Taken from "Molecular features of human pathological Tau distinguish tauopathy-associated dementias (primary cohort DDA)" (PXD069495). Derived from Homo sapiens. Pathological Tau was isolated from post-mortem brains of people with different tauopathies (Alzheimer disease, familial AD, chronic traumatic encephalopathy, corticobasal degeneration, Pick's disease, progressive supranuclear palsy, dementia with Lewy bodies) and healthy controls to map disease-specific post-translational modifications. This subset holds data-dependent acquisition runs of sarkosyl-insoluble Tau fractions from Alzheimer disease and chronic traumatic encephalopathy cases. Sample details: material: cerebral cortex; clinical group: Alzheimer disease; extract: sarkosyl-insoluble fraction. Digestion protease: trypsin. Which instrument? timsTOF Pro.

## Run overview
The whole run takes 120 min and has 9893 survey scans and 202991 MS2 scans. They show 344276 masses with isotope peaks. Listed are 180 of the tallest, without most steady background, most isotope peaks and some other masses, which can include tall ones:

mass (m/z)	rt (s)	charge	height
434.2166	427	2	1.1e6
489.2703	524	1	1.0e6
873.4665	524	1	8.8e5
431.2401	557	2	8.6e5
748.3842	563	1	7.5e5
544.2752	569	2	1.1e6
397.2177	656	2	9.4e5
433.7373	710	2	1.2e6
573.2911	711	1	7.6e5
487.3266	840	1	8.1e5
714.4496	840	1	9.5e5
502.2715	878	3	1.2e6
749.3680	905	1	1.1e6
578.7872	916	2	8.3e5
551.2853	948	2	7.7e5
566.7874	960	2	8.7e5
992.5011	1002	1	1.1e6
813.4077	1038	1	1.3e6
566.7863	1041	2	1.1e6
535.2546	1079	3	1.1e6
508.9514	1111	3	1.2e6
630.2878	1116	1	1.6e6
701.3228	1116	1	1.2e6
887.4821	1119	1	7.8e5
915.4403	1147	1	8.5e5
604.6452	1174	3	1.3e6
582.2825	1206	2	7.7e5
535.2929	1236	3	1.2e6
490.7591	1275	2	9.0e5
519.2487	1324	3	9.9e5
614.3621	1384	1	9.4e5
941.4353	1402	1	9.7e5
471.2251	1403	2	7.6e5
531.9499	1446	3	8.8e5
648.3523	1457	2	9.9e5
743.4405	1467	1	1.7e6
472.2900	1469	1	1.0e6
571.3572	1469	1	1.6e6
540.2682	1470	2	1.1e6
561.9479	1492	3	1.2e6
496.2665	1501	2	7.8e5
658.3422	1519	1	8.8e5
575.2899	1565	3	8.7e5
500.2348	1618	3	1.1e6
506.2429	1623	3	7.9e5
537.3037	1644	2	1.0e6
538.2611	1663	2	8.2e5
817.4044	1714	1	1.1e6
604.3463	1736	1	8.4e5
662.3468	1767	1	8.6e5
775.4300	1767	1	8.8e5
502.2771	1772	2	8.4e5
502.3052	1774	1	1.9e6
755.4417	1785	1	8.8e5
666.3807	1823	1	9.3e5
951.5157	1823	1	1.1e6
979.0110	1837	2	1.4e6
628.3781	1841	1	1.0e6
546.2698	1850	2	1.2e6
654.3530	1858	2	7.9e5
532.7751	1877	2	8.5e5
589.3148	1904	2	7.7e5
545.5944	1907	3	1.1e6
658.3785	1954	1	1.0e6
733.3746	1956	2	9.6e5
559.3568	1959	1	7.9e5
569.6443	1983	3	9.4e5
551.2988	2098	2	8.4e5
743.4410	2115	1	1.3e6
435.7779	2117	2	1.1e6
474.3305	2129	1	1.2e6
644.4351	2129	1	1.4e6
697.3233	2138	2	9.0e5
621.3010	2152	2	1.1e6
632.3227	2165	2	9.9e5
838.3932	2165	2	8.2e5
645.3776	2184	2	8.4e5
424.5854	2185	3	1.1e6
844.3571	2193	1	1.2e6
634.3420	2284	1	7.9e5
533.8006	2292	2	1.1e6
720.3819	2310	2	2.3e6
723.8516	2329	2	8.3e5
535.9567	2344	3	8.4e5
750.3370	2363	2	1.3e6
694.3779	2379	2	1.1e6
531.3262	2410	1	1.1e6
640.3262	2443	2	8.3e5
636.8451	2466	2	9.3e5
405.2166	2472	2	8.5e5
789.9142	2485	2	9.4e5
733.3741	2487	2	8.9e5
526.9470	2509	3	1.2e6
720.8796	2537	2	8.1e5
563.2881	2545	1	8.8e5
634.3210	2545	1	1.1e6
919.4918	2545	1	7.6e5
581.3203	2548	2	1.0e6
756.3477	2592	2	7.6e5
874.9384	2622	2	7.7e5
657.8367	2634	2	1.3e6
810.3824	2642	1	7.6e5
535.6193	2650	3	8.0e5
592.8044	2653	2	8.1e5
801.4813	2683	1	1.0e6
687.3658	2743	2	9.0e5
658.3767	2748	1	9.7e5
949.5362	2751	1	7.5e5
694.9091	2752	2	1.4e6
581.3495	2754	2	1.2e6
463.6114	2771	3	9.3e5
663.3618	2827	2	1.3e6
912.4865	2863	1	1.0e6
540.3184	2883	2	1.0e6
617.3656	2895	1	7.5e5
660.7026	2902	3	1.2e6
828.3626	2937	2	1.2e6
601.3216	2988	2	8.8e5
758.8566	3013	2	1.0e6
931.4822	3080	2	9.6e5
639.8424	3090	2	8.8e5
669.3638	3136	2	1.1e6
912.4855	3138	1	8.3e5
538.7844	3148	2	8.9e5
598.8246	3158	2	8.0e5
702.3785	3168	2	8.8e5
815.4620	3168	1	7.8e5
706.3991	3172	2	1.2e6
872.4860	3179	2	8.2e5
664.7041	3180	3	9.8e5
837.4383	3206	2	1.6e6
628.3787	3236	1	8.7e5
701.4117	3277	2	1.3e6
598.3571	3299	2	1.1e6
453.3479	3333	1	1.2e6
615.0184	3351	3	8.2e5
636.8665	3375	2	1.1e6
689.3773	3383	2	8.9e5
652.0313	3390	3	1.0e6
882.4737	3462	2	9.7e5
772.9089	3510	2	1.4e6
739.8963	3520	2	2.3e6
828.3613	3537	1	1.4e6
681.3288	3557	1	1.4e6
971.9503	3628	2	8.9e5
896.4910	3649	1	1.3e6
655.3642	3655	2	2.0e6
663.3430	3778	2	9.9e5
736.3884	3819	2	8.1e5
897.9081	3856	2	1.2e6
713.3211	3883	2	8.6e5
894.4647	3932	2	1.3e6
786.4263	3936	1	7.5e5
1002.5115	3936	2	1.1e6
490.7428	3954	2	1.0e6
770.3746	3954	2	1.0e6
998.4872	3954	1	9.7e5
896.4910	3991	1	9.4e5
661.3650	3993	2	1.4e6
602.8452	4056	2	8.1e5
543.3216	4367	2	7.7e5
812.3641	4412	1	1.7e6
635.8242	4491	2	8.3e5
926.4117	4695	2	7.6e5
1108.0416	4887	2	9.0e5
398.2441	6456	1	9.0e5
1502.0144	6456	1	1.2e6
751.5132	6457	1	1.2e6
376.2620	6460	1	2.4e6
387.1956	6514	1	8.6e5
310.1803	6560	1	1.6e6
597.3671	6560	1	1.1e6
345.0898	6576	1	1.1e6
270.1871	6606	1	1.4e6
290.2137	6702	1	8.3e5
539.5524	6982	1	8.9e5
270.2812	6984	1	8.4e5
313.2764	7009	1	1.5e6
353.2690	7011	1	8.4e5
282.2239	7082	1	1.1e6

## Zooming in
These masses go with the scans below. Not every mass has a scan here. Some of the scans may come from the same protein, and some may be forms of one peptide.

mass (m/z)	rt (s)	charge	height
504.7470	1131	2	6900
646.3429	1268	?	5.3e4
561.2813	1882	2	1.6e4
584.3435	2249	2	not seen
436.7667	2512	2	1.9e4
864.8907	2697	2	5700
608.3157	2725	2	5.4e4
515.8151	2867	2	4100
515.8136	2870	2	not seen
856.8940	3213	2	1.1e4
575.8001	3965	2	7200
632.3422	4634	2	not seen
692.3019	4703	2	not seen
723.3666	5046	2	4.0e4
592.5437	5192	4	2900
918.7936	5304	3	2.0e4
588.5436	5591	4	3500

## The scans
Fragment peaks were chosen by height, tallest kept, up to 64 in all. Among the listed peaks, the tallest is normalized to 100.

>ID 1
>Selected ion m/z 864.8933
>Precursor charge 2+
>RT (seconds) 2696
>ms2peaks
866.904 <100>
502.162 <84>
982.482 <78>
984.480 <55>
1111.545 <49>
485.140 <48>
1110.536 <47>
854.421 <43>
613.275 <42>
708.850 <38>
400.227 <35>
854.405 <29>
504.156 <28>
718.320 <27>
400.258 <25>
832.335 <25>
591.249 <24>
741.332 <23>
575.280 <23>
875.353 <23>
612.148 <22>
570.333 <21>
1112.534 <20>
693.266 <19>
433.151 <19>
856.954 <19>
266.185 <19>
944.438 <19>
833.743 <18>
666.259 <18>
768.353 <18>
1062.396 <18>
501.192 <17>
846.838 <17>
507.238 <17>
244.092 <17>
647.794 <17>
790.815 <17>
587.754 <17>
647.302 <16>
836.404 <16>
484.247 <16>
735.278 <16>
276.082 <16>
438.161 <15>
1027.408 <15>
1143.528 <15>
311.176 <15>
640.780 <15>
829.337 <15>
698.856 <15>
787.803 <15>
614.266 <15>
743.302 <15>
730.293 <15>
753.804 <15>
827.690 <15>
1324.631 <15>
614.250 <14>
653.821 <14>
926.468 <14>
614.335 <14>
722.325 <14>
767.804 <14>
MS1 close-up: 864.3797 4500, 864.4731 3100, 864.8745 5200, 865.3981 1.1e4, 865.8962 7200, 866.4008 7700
Labelled peaks: 502.162 is b4-H2O+; 613.275 is y4+; 653.821 is y11-H2O++; 741.332 is y5+; 836.404 is y6-H2O+; 854.421 is y6+; 875.353 is b8+; 982.482 is y8+; 1110.536 is y9+; 1111.545 is y9+ M+1; 1324.631 is y11+
Assignment: EM[Oxidation]QDVQGALQC[Propionamide]YTR
Confidence: highly likely, 90%
Next best: none
Source protein: UDP-N-acetylglucosamine--peptide N-acetylglucosaminyltransferase 110 kDa subunit (OGT, O15294)

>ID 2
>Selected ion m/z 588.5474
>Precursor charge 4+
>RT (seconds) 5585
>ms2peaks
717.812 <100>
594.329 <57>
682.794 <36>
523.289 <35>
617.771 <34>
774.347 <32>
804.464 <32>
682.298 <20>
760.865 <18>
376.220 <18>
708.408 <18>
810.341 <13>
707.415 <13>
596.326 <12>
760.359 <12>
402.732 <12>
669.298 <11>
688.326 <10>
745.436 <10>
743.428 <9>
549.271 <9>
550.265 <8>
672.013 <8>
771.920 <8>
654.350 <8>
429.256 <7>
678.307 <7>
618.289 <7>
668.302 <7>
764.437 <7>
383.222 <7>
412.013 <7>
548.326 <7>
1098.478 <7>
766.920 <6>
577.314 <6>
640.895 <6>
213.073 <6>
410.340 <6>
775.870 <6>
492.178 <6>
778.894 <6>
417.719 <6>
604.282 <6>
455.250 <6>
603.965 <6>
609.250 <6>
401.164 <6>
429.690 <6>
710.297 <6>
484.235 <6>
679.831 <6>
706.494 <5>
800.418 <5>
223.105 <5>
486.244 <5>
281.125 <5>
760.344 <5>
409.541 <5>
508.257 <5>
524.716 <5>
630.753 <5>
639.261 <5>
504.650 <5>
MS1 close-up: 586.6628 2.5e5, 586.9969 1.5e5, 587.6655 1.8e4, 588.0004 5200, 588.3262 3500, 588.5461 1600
Labelled peaks: 376.220 is y3+; 402.732 is y7++; 523.289 is y4+; 549.271 is b5+; 594.329 is y5+; 609.250 is b11-NH3++; 617.771 is b11++; 618.289 is b6-H2O+; 682.298 is b12++; 707.415 is y6+; 717.812 is b13++; 774.347 is b14++; 804.464 is y7+; 810.341 is b7+
Assignment: KGDTFSC[Propionamide]MVGHEALPLAFTQK
Confidence: almost certain, 99%
Next best: none
Source protein: Immunoglobulin heavy constant alpha 1 (IGHA1, P01876)

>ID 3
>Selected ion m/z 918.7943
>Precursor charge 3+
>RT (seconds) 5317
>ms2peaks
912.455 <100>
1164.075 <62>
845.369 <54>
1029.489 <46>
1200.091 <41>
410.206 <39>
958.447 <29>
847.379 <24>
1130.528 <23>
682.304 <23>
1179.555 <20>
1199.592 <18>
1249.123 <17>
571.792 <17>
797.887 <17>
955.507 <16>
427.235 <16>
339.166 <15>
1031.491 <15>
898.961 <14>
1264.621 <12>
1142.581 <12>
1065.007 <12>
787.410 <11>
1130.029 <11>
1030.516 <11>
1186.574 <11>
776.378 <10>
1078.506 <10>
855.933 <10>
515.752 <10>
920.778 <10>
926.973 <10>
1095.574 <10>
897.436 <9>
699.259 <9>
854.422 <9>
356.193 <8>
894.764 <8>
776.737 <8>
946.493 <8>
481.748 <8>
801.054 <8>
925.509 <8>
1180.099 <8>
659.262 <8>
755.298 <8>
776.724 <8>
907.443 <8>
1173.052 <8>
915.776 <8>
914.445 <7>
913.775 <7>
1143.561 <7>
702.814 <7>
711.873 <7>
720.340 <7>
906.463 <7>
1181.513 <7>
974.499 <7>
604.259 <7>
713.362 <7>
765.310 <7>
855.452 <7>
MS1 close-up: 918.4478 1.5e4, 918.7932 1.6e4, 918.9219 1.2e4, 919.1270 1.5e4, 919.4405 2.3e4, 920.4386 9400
Labelled peaks: 339.166 is b3-NH3+; 356.193 is b3+; 410.206 is b4-NH3+; 427.235 is b4+; 571.792 is y9++; 682.304 is y5+; 797.887 is b15-NH3++; 845.369 is y6+; 854.422 is b16-NH3++; 912.455 is prec-H2O+++; 946.493 is b18-NH3++; 958.447 is y7+; 1029.489 is y8+; 1065.007 is y18++; 1142.581 is y9+; 1164.075 is y20++; 1199.592 is y21++; 1200.091 is y21++ M+1; 1249.123 is y22++
Assignment: QQVAPTDDETGKELVLALYDYQEK at M+1
Confidence: highly likely, 90%
Next best: none
Source protein: Spectrin alpha chain, non-erythrocytic 1 (SPTAN1, Q13813)

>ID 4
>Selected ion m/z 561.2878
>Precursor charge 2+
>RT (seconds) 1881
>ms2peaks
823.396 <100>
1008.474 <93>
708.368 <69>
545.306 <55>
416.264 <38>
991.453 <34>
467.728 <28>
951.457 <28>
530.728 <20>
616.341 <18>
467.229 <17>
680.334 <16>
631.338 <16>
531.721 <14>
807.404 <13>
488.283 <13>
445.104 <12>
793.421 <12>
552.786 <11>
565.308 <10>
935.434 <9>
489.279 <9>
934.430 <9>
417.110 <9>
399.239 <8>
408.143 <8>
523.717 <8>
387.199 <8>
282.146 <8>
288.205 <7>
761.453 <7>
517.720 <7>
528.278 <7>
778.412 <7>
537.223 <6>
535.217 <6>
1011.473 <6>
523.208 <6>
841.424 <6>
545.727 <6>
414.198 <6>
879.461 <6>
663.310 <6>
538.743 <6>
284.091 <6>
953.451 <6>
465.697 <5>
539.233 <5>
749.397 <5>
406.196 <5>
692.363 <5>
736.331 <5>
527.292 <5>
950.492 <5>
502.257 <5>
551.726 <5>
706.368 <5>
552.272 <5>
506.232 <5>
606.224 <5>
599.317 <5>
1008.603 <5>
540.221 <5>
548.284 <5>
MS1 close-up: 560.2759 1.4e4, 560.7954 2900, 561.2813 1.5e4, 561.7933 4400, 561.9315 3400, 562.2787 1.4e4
Labelled peaks: 282.146 is b3-NH3+; 288.205 is y2+; 399.239 is y3-NH3+; 408.143 is int DYE; 414.198 is b4+; 416.264 is y3+; 467.229 is y7-H2O++; 527.292 is y4-H2O+; 528.278 is y4-NH3+; 545.306 is y4+; 552.272 is prec-H2O++; 708.368 is y5+; 823.396 is y6+; 934.430 is y7-NH3+; 935.434 is y7-NH3+ M+1; 951.457 is y7+; 991.453 is y8-NH3+; 1008.474 is y8+
Assignment: LGQDYEQLR
Confidence: almost certain, 99%
Next best: none
Source protein: Calpain-1 catalytic subunit (CAPN1, P07384)

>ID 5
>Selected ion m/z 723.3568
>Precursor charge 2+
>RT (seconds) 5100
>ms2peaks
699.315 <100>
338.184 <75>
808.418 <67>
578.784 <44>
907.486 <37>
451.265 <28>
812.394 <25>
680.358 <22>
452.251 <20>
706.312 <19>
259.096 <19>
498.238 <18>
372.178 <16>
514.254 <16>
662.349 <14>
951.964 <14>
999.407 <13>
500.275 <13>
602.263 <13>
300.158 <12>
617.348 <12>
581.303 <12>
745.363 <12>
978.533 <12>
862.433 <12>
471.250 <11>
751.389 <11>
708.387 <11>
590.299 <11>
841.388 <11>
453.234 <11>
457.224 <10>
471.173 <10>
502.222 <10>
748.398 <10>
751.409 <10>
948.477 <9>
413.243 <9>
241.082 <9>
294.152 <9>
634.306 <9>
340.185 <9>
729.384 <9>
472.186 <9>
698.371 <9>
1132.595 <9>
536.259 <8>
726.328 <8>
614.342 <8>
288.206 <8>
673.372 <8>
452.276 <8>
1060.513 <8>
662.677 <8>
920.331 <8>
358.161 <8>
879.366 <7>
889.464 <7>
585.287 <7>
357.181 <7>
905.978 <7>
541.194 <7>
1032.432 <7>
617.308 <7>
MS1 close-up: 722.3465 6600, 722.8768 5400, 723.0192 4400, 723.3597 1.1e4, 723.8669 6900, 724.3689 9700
Labelled peaks: 241.082 is b2-H2O+; 259.096 is b2+; 338.184 is y2+; 372.178 is b3+; 451.265 is y3+; 453.234 is b4-H2O+; 471.250 is b4+; 602.263 is y4+; 634.306 is b5+; 699.315 is y5+; 729.384 is b6-H2O+; 812.394 is y6+
Assignment: EEIVYLPC[Trioxidation]IYR
Confidence: highly likely, 90%
Next best: none
Source protein: Methanethiol oxidase (SELENBP1, Q13228)

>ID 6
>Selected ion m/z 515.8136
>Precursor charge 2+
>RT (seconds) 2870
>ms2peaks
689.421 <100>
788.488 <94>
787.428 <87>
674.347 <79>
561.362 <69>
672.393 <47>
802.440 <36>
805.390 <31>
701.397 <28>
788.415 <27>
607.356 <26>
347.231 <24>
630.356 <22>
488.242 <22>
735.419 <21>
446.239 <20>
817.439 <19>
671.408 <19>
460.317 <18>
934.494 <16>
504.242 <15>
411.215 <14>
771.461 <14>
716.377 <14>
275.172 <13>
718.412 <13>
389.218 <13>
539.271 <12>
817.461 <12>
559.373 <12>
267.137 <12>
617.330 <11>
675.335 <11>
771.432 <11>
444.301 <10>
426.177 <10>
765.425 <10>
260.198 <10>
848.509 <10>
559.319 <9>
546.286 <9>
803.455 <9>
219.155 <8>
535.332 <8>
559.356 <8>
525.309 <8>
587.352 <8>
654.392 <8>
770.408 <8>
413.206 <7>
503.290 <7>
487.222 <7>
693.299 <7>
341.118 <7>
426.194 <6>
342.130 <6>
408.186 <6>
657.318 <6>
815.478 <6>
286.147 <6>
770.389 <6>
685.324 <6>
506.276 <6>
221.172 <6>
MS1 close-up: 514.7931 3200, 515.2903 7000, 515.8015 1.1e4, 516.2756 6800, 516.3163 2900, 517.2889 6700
Labelled peaks: 260.198 is y2+; 347.231 is y3+; 460.317 is y4+; 561.362 is y5+; 671.408 is y6-H2O+; 672.393 is y6-NH3+; 689.421 is y6+; 771.432 is b7+; 771.461 is y7-NH3+; 788.488 is y7+
Assignment: EIVQTLSLK
Confidence: almost certain, 99%
Next best: none
Source protein: Methanethiol oxidase (SELENBP1, Q13228)

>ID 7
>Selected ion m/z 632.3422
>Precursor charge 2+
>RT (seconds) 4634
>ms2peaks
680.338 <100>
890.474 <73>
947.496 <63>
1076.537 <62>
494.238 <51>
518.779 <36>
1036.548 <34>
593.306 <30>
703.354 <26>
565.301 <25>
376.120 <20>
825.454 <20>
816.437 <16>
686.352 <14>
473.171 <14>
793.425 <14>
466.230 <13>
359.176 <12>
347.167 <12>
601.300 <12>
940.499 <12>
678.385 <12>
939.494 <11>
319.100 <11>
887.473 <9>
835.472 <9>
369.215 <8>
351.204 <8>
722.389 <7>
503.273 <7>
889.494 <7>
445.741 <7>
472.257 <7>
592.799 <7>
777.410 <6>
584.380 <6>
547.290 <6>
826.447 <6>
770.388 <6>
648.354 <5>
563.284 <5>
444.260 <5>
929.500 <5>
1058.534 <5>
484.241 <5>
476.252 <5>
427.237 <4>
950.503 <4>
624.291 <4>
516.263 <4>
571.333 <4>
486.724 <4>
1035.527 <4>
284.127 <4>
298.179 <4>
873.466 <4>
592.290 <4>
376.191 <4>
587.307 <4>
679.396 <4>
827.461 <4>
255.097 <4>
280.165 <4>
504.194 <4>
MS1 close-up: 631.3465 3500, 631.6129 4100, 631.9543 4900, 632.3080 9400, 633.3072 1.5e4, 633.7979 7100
Labelled peaks: 351.204 is y3+; 466.230 is y4+; 518.779 is y9++; 547.290 is y5-H2O+; 565.301 is y5+; 678.385 is y6+; 825.454 is y7+; 939.494 is y8+; 940.499 is y8+ M+1; 1036.548 is y9+
Assignment: LNPNFLVDFGK
Confidence: almost certain, 99%
Next best: none
Source protein: Methanethiol oxidase (SELENBP1, Q13228)
Likely also present: AVC[Propionamide]M[Oxidation]LSNTTAIAEAWAR [z=3] - 503.273 is y4+; 703.354 is y6+; 816.437 is y7+; 887.473 is y8+

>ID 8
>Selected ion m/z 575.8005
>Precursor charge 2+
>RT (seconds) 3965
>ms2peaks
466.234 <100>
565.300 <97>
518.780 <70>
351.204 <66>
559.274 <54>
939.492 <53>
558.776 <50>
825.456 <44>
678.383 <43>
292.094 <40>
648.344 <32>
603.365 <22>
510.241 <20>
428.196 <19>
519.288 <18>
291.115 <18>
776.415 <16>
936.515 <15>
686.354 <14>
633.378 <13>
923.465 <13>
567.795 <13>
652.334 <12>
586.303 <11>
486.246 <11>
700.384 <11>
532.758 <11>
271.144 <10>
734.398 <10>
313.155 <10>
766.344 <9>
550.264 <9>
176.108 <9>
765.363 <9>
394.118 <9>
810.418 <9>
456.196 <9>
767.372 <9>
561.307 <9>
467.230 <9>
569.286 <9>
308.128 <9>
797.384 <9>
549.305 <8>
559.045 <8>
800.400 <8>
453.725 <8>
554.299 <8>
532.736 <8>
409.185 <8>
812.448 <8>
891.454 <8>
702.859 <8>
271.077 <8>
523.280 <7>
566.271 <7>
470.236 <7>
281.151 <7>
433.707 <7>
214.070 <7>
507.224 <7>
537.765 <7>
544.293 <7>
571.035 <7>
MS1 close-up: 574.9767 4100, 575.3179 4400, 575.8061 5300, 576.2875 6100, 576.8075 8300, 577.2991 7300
Relative to scan 7, the neutral mass is about 113.08 Da lighter. Shared peaks include scan 7's y3+, y4+, y5+, y6+, y7+, y8+ and y9++.
Labelled peaks: 351.204 is y3+; 456.196 is b4-NH3+; 466.234 is y4+; 518.780 is y9++; 565.300 is y5+; 586.303 is b5+; 678.383 is y6+; 686.354 is int PNFLVD; 800.400 is b7+; 825.456 is y7+; 939.492 is y8+
Assignment: NPNFLVDFGK
Confidence: almost certain, 99%
Next best: none
Source protein: Methanethiol oxidase (SELENBP1, Q13228)

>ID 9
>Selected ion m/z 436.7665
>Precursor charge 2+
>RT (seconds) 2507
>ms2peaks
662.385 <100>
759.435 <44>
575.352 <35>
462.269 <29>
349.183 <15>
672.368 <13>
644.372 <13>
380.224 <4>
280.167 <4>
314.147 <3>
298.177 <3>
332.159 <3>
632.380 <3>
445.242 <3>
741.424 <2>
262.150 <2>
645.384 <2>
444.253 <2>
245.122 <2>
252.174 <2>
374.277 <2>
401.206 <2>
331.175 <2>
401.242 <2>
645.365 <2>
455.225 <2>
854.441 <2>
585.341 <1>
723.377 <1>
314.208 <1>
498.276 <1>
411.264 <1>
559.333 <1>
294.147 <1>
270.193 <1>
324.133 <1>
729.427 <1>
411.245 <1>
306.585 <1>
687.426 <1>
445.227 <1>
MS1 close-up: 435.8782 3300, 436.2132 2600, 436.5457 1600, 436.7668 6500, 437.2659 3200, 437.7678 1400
Labelled peaks: 245.122 is y2-NH3+; 262.150 is y2+; 280.167 is b3-H2O+; 298.177 is b3+; 314.208 is int SLI; 331.175 is y3-H2O+; 332.159 is y3-NH3+; 349.183 is y3+; 380.224 is y7++; 401.242 is int SLIS; 411.264 is b4+; 444.253 is y4-H2O+; 445.242 is y4-NH3+; 462.269 is y4+; 575.352 is y5+; 644.372 is y6-H2O+; 645.365 is y6-NH3+; 662.385 is y6+; 741.424 is y7-H2O+; 759.435 is y7+
Assignment: LPSLISSR
Confidence: almost certain, 99%
Next best: none
Source protein: Methanethiol oxidase (SELENBP1, Q13228)

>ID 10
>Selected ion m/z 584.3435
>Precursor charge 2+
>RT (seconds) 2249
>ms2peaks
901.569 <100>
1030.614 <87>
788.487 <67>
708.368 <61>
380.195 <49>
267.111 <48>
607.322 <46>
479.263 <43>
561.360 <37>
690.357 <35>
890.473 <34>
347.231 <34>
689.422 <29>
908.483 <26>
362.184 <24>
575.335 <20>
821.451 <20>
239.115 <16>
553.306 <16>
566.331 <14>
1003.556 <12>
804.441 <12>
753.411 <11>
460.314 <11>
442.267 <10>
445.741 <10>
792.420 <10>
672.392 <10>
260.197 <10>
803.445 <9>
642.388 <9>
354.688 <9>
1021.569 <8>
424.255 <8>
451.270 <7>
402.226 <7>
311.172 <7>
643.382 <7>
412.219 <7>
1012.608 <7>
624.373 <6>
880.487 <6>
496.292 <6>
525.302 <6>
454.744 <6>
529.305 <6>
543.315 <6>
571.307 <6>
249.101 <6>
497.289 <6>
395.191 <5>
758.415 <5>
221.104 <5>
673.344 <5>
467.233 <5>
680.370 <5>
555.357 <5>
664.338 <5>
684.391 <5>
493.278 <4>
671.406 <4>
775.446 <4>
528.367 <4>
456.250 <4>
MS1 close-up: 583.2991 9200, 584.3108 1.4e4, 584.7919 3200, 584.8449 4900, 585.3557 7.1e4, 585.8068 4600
Relative to scan 6, the neutral mass is about 137.06 Da heavier. The peaks in common include scan 6's y2+, y3+, y4+, y5+, y6+ and y7+. Shifted by that mass: that scan's b7+ to 908.483 (b8+ here).
Labelled peaks: 239.115 is a2+; 249.101 is b2-H2O+; 260.197 is y2+; 267.111 is b2+; 347.231 is y3+; 354.688 is b6++; 362.184 is b3-H2O+; 380.195 is b3+; 402.226 is b7-H2O++; 442.267 is int IVQT; 445.741 is b8-H2O++; 451.270 is a4+; 454.744 is b8++; 460.314 is y4+; 479.263 is b4+; 561.360 is y5+; 575.335 is prec-H2O++; 607.322 is b5+; 671.406 is y6-H2O+; 672.392 is y6-NH3+; 680.370 is a6+; 689.422 is y6+; 690.357 is b6-H2O+; 708.368 is b6+; 788.487 is y7+; 803.445 is b7-H2O+; 821.451 is b7+; 880.487 is a8+; 890.473 is b8-H2O+; 901.569 is y8+; 908.483 is b8+; 1003.556 is b9-H2O+; 1012.608 is y9-H2O+; 1021.569 is b9+; 1030.614 is y9+
Assignment: HEIVQTLSLK
Confidence: almost certain, 99%
Next best: none
Source protein: Methanethiol oxidase (SELENBP1, Q13228)

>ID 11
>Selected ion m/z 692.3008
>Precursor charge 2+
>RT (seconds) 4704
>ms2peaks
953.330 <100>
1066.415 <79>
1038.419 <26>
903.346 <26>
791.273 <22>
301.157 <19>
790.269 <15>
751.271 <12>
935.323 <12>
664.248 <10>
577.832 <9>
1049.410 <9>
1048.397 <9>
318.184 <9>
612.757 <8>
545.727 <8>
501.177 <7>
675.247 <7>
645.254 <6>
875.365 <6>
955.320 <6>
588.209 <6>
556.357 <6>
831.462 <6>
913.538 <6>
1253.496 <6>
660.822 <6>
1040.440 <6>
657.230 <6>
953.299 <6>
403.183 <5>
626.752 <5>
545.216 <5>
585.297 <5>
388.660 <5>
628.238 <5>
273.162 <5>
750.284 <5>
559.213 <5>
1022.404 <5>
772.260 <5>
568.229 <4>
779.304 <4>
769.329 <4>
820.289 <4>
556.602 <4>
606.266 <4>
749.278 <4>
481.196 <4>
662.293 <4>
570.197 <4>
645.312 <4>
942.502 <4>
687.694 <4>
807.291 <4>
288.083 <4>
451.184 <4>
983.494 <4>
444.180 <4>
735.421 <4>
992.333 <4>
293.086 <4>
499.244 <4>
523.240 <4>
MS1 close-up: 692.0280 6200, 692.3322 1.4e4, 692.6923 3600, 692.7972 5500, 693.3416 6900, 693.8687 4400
Labelled peaks: 318.184 is y2+; 403.183 is int SSDI; 501.177 is int PGGDC[Propionamide]; 588.209 is int PGGDC[Propionamide]S; 751.271 is b7+; 820.289 is b8-H2O+; 935.323 is b9-H2O+; 953.330 is b9+; 1038.419 is a10+; 1048.397 is b10-H2O+; 1066.415 is b10+
Assignment: YPGGDC[Propionamide]SSDIWI
Confidence: highly likely, 90%
Next best: none
Source protein: Methanethiol oxidase (SELENBP1, Q13228)

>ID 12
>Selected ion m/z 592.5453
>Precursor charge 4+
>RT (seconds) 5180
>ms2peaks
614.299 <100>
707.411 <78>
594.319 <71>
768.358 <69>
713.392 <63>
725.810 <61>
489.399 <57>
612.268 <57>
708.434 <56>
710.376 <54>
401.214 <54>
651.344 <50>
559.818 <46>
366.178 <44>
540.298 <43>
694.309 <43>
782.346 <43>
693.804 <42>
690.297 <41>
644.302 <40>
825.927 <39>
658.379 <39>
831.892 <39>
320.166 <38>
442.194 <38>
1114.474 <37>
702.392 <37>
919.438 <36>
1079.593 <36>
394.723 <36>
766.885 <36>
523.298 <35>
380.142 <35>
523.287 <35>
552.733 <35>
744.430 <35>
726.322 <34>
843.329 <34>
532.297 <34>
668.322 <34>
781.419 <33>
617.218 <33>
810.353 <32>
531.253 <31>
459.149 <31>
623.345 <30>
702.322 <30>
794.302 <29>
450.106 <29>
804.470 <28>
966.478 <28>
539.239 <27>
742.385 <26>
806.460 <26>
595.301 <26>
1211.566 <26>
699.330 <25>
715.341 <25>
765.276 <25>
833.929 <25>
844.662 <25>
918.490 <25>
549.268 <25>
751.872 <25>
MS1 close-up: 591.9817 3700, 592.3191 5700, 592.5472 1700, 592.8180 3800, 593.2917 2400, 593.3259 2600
Compared with scan 2, the neutral mass is about 15.99 Da heavier. Shared peaks include that scan's b5+, b7+, y4+, y5+, y6+ and y7+. Shifted by that mass, divided by the ion's charge: that scan's b12++ to 690.297, b13++ to 725.810, b14++ to 782.346.
Labelled peaks: 523.287 is y4+; 531.253 is b5-H2O+; 549.268 is b5+; 594.319 is y5+; 690.297 is b12++; 707.411 is y6+; 725.810 is b13++; 782.346 is b14++; 804.470 is y7+; 810.353 is b7+
Assignment: KGDTFSC[Propionamide]M[Oxidation]VGHEALPLAFTQK
Confidence: highly likely, 90%
Next best: none
Source protein: Immunoglobulin heavy constant alpha 1 (IGHA1, P01876)

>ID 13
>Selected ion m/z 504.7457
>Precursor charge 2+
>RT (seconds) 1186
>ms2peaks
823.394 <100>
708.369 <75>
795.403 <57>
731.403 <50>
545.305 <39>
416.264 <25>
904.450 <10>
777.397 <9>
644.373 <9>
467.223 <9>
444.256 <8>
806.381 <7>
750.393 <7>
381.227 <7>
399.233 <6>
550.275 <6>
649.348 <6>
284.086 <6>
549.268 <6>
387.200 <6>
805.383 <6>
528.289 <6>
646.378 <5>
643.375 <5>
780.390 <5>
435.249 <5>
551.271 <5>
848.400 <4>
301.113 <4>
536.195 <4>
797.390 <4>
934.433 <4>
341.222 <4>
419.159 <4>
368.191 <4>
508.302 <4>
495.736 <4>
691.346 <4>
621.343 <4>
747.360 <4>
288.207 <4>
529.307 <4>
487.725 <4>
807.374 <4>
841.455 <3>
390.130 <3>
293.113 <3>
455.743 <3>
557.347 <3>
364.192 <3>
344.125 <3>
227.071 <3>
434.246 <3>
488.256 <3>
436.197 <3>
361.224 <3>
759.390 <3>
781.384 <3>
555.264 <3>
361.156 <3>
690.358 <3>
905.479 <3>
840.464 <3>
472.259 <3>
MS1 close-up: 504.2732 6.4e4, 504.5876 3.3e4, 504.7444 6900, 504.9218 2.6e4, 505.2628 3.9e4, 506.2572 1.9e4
Against scan 4, this peptide measures about 113.08 Da lighter. The peaks in common include scan 4's y2+, y3+, y4+, y5+ and y6+. Shifted by that mass: scan 4's b4+ to 301.113 (b3+ here).
Labelled peaks: 284.086 is b3-NH3+; 288.207 is y2+; 293.113 is int YE; 301.113 is b3+; 399.233 is y3-NH3+; 416.264 is y3+; 467.223 is y7-H2O++; 495.736 is prec-H2O++; 545.305 is y4+; 690.358 is y5-H2O+; 691.346 is y5-NH3+; 708.369 is y5+; 805.383 is y6-H2O+; 806.381 is y6-NH3+; 823.394 is y6+; 934.433 is y7-NH3+
Assignment: GQDYEQLR
Confidence: almost certain, 99%
Next best: none
Source protein: Calpain-1 catalytic subunit (CAPN1, P07384)

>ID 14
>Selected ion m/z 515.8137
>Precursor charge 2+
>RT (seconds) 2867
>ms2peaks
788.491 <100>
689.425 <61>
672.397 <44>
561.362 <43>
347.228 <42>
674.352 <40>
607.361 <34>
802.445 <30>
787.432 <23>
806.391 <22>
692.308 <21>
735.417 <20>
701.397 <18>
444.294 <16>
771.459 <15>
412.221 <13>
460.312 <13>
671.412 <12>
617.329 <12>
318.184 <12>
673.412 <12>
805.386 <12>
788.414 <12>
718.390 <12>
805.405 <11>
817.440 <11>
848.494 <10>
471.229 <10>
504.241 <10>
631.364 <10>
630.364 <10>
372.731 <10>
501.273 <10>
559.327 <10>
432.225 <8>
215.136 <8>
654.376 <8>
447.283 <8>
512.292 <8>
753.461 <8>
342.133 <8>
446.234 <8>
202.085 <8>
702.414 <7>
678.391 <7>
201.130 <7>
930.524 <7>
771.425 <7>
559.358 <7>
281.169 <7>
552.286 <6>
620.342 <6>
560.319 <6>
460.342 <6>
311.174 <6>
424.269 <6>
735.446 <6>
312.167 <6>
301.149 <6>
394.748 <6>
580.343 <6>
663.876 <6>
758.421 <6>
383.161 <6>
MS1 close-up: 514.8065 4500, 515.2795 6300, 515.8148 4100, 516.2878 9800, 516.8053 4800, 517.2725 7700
The same precursor as scan 6 and at about the same time. Recurring here: scan 6's b7+, y3+, y4+, y5+, y6+ and y7+.
Labelled peaks: 215.136 is a2+; 347.228 is y3+; 394.748 is y7++; 460.312 is y4+; 561.362 is y5+; 671.412 is y6-H2O+; 672.397 is y6-NH3+; 689.425 is y6+; 771.425 is b7+; 771.459 is y7-NH3+; 788.491 is y7+
Assignment: EIVQTLSLK
Confidence: almost certain, 99%
Next best: none
Source protein: Methanethiol oxidase (SELENBP1, Q13228)

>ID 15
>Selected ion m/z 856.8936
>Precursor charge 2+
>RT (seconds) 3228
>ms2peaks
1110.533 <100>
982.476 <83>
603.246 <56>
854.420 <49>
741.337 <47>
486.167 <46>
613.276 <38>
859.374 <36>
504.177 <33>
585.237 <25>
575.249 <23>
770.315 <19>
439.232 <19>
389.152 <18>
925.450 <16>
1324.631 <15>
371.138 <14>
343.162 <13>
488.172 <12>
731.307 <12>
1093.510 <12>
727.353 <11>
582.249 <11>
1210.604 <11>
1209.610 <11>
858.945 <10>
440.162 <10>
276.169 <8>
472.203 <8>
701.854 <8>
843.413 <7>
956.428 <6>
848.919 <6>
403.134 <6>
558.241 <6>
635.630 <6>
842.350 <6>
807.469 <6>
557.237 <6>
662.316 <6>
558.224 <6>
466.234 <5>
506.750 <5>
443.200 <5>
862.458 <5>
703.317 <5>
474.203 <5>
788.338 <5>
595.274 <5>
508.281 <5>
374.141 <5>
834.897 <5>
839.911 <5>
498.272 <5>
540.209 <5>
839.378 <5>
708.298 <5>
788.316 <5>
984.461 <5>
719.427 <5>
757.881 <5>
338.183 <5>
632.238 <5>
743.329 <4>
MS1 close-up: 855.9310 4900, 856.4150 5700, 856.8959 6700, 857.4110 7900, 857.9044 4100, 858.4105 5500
Relative to scan 1, this peptide measures about 16.00 Da lighter. Shared peaks include that scan's y4+, y5+, y6+, y8+, y9+ and y11+. Shifted by that mass: that scan's b8+ to 859.374.
Labelled peaks: 276.169 is y2+; 343.162 is int QDV; 371.138 is b3-H2O+; 389.152 is b3+; 439.232 is y3+; 474.203 is int MQDV; 486.167 is b4-H2O+; 504.177 is b4+; 575.249 is a5+; 585.237 is b5-H2O+; 595.274 is y4-H2O+; 603.246 is b5+; 613.276 is y4+; 731.307 is b6+; 741.337 is y5+; 770.315 is b7-H2O+; 788.316 is b7+; 842.350 is b8-NH3+; 854.420 is y6+; 859.374 is b8+; 925.450 is y7+; 982.476 is y8+; 1093.510 is y9-NH3+; 1110.533 is y9+; 1209.610 is y10+; 1210.604 is y10+ M+1; 1324.631 is y11+
Assignment: EMQDVQGALQC[Propionamide]YTR
Confidence: almost certain, 99%
Next best: none
Source protein: UDP-N-acetylglucosamine--peptide N-acetylglucosaminyltransferase 110 kDa subunit (OGT, O15294)

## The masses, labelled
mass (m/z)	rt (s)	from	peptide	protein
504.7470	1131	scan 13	GQDYEQLR	CAPN1
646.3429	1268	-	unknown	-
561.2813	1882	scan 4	LGQDYEQLR	CAPN1
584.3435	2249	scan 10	HEIVQTLSLK	SELENBP1
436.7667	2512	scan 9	LPSLISSR	SELENBP1
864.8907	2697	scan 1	EM[Oxidation]QDVQGALQC[Propionamide]YTR	OGT
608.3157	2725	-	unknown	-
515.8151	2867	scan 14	EIVQTLSLK	SELENBP1
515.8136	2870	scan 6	EIVQTLSLK	SELENBP1
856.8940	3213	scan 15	EMQDVQGALQC[Propionamide]YTR	OGT
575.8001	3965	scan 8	NPNFLVDFGK	SELENBP1
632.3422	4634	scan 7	LNPNFLVDFGK	SELENBP1
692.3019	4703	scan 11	YPGGDC[Propionamide]SSDIWI	SELENBP1
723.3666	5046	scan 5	EEIVYLPC[Trioxidation]IYR	SELENBP1
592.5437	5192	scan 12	KGDTFSC[Propionamide]M[Oxidation]VGHEALPLAFTQK	IGHA1
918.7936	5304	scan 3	QQVAPTDDETGKELVLALYDYQEK at M+1	SPTAN1
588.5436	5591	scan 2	KGDTFSC[Propionamide]MVGHEALPLAFTQK	IGHA1

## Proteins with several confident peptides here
- Scans 4 and 13: 2 peptides of Calpain-1 catalytic subunit (CAPN1, P07384). These scans cover residues 38-46 of its 714 residues.
- Scans 5, 6, 7, 8, 9, 10, 11 and 14: 7 peptides of Methanethiol oxidase (SELENBP1, Q13228). These scans cover residues 24-34, 96-103, 236-245, 438-448 and 461-472 of its 472 residues.